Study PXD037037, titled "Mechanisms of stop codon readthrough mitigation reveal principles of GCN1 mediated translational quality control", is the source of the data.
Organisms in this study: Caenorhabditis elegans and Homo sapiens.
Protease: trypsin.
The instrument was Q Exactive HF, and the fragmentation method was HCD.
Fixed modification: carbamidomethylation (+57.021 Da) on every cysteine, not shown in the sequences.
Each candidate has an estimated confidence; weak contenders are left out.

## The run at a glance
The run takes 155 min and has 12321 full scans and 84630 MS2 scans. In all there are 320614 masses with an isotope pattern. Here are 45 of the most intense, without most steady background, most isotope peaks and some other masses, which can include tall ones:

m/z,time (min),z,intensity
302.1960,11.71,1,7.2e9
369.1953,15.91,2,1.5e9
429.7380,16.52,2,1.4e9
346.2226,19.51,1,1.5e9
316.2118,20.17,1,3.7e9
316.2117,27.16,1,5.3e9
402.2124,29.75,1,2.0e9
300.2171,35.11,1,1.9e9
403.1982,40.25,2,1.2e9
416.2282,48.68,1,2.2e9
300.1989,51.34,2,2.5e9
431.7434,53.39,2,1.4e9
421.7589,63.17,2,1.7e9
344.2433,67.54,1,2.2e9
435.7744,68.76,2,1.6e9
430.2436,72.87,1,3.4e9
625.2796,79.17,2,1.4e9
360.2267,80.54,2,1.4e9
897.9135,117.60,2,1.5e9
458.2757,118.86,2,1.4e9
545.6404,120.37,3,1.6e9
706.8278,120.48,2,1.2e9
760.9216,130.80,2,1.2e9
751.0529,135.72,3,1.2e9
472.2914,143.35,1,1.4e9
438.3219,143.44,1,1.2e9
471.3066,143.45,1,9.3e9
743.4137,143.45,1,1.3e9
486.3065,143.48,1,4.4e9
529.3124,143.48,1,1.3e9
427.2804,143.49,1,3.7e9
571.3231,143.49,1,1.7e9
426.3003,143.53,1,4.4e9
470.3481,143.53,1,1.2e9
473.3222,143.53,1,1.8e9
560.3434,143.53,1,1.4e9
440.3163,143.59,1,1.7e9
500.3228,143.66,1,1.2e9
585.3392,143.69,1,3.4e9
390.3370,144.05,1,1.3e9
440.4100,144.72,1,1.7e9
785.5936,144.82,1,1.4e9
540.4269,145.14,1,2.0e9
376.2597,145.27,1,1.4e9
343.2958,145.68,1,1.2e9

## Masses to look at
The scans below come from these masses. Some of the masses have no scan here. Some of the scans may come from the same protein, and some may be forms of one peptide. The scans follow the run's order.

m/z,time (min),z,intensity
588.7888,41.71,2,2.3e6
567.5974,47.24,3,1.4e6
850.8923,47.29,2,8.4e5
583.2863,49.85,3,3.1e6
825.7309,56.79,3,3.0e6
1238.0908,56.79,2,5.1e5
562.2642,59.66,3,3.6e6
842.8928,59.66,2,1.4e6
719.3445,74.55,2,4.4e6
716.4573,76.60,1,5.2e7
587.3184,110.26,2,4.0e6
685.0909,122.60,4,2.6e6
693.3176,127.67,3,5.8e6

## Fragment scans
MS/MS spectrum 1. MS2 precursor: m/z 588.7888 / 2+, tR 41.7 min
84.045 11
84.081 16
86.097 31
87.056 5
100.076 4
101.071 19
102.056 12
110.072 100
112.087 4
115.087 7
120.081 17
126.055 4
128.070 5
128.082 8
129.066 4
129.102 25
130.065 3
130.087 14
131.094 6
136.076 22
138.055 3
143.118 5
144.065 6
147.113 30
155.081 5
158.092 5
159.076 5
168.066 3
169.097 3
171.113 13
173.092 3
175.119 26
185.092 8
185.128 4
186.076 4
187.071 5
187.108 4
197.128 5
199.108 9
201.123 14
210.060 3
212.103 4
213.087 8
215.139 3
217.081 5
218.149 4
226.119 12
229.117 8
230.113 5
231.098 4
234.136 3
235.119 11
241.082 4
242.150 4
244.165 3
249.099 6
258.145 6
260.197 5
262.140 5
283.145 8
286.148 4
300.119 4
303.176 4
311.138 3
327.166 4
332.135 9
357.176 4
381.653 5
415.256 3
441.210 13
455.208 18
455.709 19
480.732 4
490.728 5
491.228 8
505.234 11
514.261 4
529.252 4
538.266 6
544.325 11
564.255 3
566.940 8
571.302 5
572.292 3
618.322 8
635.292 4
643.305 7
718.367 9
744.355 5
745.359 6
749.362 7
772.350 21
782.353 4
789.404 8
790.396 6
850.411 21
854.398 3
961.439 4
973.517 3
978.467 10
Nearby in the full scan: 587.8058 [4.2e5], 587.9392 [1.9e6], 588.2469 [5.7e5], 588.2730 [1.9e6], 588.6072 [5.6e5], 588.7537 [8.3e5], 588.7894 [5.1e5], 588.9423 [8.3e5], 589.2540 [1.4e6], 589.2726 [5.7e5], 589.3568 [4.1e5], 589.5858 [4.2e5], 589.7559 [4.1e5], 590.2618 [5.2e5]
Top candidate: TPQTMISNER
Conf.: 99%
Annotated peaks:
y1	175.119
y4	505.234
y5	618.322
y6	749.362
y7	850.411
y8	978.467
y9++	538.266
b2	199.108
b3	327.166
y1-NH3	158.092
y2-H2O	286.148
y8-NH3	961.439
y8-H2O++	480.732
a2	171.113
imm(E-H2O)	84.045
imm(L/I)	86.097
imm(N)	87.056
imm(Q)	101.071
imm(E)	102.056
imm(R-NH3)	112.087

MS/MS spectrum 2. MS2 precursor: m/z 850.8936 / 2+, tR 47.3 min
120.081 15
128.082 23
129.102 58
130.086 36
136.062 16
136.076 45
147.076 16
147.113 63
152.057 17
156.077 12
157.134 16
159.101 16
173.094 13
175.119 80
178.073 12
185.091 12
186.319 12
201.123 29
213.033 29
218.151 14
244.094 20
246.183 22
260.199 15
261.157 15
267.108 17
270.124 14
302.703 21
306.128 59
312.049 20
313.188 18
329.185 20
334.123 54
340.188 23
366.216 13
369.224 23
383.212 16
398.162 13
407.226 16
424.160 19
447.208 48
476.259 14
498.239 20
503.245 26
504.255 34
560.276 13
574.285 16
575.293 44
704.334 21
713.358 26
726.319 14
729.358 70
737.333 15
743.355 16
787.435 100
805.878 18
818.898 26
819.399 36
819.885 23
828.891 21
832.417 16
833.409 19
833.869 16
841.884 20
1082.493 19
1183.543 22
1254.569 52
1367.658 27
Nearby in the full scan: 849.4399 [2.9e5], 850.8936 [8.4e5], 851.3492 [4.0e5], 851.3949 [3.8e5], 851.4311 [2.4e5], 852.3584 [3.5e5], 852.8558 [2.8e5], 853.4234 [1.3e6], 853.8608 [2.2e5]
Top candidate: M[+15.9949]WIATSEHPGDQNAK
Conf.: 99%
Annotated peaks:
y1	147.113
y2	218.151
y7	729.358
y9++	498.239
y10	1082.493
y11	1183.543
y12	1254.569
y13	1367.658
b2	334.123
b3	447.208
y1-H2O	129.102
y1-NH3	130.086
y2-NH3	201.123
b2-CH4SO	270.124
b3-CH4SO	383.212
a2	306.128
parent-CH4SO++	818.898
parent-H2O++	841.884
parent-CH4SO++ iso1	819.399

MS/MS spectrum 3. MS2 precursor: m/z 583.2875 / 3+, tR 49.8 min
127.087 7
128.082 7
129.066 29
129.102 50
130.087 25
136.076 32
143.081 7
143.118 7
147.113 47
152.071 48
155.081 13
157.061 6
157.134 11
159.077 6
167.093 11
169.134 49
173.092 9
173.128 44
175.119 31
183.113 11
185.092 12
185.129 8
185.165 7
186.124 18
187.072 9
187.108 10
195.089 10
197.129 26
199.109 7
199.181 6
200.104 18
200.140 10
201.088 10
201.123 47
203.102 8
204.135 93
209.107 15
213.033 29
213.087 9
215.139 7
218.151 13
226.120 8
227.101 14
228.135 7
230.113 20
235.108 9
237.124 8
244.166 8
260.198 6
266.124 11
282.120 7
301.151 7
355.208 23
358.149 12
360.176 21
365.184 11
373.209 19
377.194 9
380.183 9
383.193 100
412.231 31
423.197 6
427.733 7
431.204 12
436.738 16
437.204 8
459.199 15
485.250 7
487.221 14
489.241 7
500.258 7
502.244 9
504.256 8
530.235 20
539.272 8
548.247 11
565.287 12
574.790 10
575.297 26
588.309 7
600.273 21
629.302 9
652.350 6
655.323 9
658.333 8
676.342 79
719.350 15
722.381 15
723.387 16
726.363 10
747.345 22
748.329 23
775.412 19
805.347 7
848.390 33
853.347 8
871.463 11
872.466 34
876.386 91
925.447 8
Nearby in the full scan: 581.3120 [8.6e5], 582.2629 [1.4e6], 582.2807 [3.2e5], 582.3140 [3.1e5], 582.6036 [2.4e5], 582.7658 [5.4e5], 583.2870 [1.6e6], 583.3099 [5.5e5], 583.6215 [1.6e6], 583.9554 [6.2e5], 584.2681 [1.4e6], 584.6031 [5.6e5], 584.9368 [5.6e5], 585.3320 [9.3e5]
Top candidate: GAAERDFEPVTYGHAK
Conf.: 99%
Annotated peaks:
y1	147.113
y2	218.151
y3	355.208
y4	412.231
y5	575.297
y6	676.342
y7	775.412
y8	872.466
y8++	436.738
y10++	574.790
b2	129.066
b3	200.104
b5	485.250
b6	600.273
b7	747.345
b8	876.386
b9++	487.221
y1-H2O	129.102
y1-NH3	130.087
y2-H2O	200.140
y2-NH3	201.123
y6-H2O	658.333
y8-H2O++	427.733
a7	719.350
a8	848.390
int(GHA)	266.124
int(TYGH)	459.199
int(ERDF)	548.247
int(PVTYGH)	655.323
imm(Y)	136.076

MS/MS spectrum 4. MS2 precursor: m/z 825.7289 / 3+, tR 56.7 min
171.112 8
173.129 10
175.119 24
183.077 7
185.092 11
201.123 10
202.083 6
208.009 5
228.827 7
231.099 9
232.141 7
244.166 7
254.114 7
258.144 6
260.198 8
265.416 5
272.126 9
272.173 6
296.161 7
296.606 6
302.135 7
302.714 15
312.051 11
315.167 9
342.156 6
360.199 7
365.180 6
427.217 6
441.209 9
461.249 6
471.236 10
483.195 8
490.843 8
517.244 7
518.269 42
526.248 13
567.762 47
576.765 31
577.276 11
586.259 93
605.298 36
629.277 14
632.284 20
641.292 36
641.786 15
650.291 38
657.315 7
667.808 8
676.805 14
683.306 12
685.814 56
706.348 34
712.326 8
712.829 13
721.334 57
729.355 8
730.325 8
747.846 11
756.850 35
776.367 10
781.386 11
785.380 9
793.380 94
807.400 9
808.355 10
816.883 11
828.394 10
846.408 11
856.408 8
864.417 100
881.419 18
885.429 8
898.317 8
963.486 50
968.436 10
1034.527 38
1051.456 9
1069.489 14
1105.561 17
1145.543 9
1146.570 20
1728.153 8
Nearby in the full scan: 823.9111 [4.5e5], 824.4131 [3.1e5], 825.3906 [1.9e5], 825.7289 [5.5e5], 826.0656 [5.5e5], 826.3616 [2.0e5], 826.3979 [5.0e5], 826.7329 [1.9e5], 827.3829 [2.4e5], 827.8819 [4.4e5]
Top candidate: RAENDPPTSTTEAAAVASTSGTQGR
Conf.: 99%
Annotated peaks:
y1	175.119
y2	232.141
y3	360.199
y4	461.249
y5	518.269
y6	605.298
y7	706.348
y8	793.380
y9	864.417
y10	963.486
y11	1034.527
y12	1105.561
b4	471.236
b5	586.259
b6	683.306
b6++	342.156
b8	881.419
b8++	441.209
b9	968.436
b10	1069.489
b12++	650.291
b13++	685.814
b14++	721.334
b15++	756.850
b18++	885.429
y9-H2O	846.408
b10-H2O++	526.248
b11-H2O++	576.765
b12-H2O++	641.292
b12-NH3++	641.786
b13-H2O++	676.805
b14-H2O++	712.326
b15-H2O++	747.846
int(AV)	171.112
int(TE)	231.099
int(EAA-H2O)	254.114
int(VAS)	258.144
int(EAA)	272.126
int(PPT)	296.161
int(TEA)	302.135
b14-H2O++ iso1	712.829

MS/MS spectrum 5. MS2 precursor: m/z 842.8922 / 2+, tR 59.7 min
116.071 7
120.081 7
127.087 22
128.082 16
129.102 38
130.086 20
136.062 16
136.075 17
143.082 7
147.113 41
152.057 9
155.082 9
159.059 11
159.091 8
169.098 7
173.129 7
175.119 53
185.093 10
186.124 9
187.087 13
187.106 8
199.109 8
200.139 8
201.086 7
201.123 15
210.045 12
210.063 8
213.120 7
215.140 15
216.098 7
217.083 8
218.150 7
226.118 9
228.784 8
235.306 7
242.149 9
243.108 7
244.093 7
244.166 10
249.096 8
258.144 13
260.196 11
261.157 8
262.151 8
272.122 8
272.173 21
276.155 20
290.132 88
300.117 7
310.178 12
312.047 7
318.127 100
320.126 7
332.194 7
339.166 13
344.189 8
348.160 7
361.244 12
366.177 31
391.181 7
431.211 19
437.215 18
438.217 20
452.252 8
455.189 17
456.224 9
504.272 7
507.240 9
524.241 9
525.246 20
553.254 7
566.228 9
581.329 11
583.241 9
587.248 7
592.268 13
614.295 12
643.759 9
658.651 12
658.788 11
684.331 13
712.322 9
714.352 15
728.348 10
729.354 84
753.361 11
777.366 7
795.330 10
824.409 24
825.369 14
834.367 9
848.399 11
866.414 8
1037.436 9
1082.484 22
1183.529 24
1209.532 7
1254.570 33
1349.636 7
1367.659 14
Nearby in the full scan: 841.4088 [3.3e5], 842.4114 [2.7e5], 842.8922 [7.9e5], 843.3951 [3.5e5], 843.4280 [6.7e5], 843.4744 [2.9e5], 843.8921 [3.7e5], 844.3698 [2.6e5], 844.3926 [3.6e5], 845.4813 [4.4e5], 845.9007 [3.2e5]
Against scan 2, this peptide measures about 16.00 Da lighter. Shared peaks include that scan's y1, y2, y7, y10, y11, y12 and y13. Moved by the same mass: scan 2's b2 to 318.127, b3 to 431.211.
Top candidate: MWIATSEHPGDQNAK
Conf.: 99%
Annotated peaks:
y1	147.113
y2	218.150
y3	332.194
y7	729.354
y8	866.414
y10	1082.484
y11	1183.529
y11++	592.268
y12	1254.570
y13	1367.659
y13++	684.331
y14++	777.366
b2	318.127
b3	431.211
y1-H2O	129.102
y1-NH3	130.086
y2-H2O	200.139
y2-NH3	201.123
y6-H2O	614.295
y7-NH3	712.322
y8-H2O	848.399
y13-H2O	1349.636
b2-H2O	300.117
a2	290.132
parent-NH3++	834.367
int(TSEH)	455.189
imm(W)	159.091

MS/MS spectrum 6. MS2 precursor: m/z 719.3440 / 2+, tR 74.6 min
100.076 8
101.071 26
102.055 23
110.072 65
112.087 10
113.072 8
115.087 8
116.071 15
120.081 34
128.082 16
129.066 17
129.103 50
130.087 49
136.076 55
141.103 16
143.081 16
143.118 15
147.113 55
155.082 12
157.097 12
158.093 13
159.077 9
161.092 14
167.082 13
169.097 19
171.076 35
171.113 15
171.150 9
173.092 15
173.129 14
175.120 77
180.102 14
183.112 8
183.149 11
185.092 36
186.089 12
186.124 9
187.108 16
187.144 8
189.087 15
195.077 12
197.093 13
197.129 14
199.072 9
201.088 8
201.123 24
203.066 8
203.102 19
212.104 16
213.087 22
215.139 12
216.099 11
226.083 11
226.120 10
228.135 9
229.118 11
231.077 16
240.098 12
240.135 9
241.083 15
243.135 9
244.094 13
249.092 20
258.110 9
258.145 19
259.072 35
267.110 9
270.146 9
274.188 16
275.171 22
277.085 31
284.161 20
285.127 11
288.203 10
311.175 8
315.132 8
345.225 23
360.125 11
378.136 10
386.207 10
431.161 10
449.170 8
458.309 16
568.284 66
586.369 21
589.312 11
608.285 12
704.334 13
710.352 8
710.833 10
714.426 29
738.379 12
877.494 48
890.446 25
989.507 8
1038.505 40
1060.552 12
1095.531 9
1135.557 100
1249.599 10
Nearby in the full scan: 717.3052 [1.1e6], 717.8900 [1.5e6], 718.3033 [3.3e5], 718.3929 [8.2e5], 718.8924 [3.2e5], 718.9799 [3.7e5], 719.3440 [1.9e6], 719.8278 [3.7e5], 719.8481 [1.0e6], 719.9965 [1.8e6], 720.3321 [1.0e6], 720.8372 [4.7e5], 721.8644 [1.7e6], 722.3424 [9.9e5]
Top candidate: M[+15.9949]ETAVSVDWQQK
Conf.: 90%
Annotated peaks:
y1	147.113
y2	275.171
y4	589.312
y5	704.334
y7	890.446
y8	989.507
y9	1060.552
b2	277.085
b3	378.136
b4	449.170
y1-H2O	129.103
y1-NH3	130.087
y2-NH3	258.145
y3-NH3	386.207
b2-CH4SO	213.087
b2-H2O	259.072
b3-H2O	360.125
b4-H2O	431.161
a2	249.092
parent-NH3++	710.833
imm(Q)	101.071
imm(E)	102.055

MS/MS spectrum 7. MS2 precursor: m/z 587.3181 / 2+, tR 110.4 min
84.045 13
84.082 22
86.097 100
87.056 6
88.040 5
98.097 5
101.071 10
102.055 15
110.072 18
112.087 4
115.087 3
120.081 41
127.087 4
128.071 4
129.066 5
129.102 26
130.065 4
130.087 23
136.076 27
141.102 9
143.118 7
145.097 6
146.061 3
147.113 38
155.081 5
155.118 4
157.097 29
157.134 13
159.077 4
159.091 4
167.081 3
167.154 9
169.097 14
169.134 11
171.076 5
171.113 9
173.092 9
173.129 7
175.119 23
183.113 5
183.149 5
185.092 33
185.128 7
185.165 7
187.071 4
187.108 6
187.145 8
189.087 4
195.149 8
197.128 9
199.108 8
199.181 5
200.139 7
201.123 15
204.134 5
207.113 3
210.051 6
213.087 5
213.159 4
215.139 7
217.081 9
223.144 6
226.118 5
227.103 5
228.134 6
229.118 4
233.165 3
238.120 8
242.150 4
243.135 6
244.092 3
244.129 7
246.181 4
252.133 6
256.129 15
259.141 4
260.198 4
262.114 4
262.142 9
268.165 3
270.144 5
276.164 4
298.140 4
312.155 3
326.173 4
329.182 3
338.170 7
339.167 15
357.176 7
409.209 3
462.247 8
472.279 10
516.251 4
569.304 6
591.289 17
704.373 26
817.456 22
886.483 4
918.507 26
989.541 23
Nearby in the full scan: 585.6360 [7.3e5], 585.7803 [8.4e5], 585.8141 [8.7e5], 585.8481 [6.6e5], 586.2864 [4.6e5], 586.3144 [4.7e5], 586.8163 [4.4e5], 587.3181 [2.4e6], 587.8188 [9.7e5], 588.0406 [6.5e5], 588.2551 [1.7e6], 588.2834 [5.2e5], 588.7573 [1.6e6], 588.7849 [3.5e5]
Top candidate: SPATLIEWTR
Conf.: 99%
Annotated peaks:
y1	175.119
y2	276.164
y3	462.247
y4	591.289
y5	704.373
y6	817.456
y7	918.507
y8	989.541
b2	185.092
b3	256.129
b4	357.176
y2-NH3	259.141
b2-H2O	167.081
b3-H2O	238.120
b4-H2O	339.167
a2	157.097
a3	228.134
a4	329.182
int(PAT-H2O)	252.133
int(PAT)	270.144
imm(E-H2O)	84.045
imm(L/I)	86.097
imm(E)	102.055
imm(R-NH3)	112.087
imm(W)	159.091

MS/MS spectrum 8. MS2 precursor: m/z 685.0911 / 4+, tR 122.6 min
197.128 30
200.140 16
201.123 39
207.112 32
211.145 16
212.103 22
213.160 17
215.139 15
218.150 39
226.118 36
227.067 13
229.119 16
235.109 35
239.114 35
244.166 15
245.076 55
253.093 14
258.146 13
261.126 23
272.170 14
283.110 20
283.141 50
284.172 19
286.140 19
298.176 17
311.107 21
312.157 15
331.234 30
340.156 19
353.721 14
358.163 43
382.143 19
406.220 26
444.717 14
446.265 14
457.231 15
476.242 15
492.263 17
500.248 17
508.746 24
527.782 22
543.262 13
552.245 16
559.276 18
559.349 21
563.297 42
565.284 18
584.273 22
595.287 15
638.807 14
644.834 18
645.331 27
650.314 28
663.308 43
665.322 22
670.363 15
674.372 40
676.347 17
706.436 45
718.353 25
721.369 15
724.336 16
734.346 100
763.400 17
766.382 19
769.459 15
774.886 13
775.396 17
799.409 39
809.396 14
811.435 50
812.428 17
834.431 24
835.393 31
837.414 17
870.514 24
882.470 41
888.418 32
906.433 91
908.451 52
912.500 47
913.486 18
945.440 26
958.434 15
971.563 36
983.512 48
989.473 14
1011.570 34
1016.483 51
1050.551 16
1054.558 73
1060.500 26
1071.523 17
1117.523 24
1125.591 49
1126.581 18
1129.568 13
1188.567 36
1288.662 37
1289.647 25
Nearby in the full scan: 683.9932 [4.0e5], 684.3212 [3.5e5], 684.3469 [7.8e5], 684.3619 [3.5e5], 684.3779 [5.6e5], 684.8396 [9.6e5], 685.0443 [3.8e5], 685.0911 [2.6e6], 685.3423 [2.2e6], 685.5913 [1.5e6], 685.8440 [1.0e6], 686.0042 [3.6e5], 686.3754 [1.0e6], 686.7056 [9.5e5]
Top candidate: ATAYDRLDPGQIM[+15.9949]YAATAHDLDLAK with an M+1 precursor
Conf.: 99%
Annotated peaks:
y2	218.150
y3	331.234
y4	446.265
y5	559.349
y6	674.372
y7	811.435
y7++	406.220
y8	882.470
y9	983.512
y9++	492.263
y10	1054.558
y10++	527.782
y11	1125.591
y11++	563.297
y12	1288.662
y12++	644.834
y13++	718.353
y14++	774.886
b8	906.433
b10	1060.500
b11	1188.567
y2-H2O	200.140
y2-NH3	201.123
y14-NH3++	766.382
b3-H2O	226.118
b8-H2O	888.418
b8-H2O++	444.717
int(PGQ)	283.141
int(M[+15.9949]YA)	382.143
int(DLDL)	457.231
int(DRLD)	500.248
int(PGQIM[+15.9949])	543.262
y12++ iso1	645.331

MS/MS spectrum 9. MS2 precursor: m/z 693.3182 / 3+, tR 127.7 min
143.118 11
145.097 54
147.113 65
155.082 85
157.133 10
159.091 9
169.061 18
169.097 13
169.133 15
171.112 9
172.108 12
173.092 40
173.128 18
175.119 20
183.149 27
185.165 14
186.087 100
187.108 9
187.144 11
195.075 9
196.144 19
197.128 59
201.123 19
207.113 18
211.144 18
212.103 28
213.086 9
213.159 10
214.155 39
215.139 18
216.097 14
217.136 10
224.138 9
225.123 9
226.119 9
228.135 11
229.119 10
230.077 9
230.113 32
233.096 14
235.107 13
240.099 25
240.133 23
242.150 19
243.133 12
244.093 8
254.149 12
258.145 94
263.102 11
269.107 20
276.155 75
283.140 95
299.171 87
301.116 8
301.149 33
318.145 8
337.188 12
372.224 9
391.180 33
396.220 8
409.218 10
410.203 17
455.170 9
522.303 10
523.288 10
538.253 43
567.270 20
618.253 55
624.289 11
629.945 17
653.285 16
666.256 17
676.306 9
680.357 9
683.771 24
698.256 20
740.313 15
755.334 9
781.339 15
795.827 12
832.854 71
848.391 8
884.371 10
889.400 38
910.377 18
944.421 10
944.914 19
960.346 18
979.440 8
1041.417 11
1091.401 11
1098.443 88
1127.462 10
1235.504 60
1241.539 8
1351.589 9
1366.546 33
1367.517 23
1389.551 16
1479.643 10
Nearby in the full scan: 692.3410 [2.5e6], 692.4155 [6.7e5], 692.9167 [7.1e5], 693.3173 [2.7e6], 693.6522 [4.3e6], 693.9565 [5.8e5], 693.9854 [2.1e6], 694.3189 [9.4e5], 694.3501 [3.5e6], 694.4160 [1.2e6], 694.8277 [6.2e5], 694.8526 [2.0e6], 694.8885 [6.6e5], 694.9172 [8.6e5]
Top candidate: ATQIGQIMHGMEQDFDEK
Conf.: 99%
Annotated peaks:
y1	147.113
y2	276.155
y3	391.180
y4	538.253
y5	653.285
y6	781.339
y7	910.377
y8	1041.417
y9	1098.443
y10	1235.504
y10++	618.253
y11	1366.546
y11++	683.771
y12	1479.643
y12++	740.313
y14++	832.854
y15++	889.400
b2	173.092
b3	301.149
y2-H2O	258.145
y13-NH3++	795.827
y16-H2O++	944.421
y16-NH3++	944.914
b2-H2O	155.082
b3-H2O	283.140
b4-H2O	396.220
a2	145.097
int(IG-CO)	143.118
int(IG)	171.112
int(GQ)	186.087
int(TQ-H2O)	212.103
int(QI-CO)	214.155
int(QD-CO)	216.097
int(TQ)	230.113
int(DF-CO)	235.107
int(QI)	242.150
int(QD)	244.093
int(DF)	263.102
int(MH)	269.107
int(QIG)	299.171
int(HGME)	455.170

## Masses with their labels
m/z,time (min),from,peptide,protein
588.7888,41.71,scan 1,TPQTMISNER,C17H12.8
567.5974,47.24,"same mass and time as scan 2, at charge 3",M[+15.9949]WIATSEHPGDQNAK,pezo-1
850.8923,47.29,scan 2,M[+15.9949]WIATSEHPGDQNAK,pezo-1
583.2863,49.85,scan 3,GAAERDFEPVTYGHAK,pezo-1
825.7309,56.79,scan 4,RAENDPPTSTTEAAAVASTSGTQGR,pezo-1
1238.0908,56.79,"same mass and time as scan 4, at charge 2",RAENDPPTSTTEAAAVASTSGTQGR,pezo-1
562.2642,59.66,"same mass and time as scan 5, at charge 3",MWIATSEHPGDQNAK,pezo-1
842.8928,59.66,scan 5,MWIATSEHPGDQNAK,pezo-1
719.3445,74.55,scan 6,M[+15.9949]ETAVSVDWQQK,pezo-1
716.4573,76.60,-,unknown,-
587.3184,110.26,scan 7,SPATLIEWTR,pezo-1
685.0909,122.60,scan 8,ATAYDRLDPGQIM[+15.9949]YAATAHDLDLAK with an M+1 precursor,pezo-1
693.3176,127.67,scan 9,ATQIGQIMHGMEQDFDEK,pat-10

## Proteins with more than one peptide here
- Scans 2, 3, 4, 5, 6, 7 and 8: 6 peptides of Piezo-type mechanosensitive ion channel component 1 (pezo-1, A0A061ACU2). These scans cover residues 775-799, 1383-1398, 1430-1454, 1585-1596, 2304-2318 and 2426-2435 of its 2442 residues.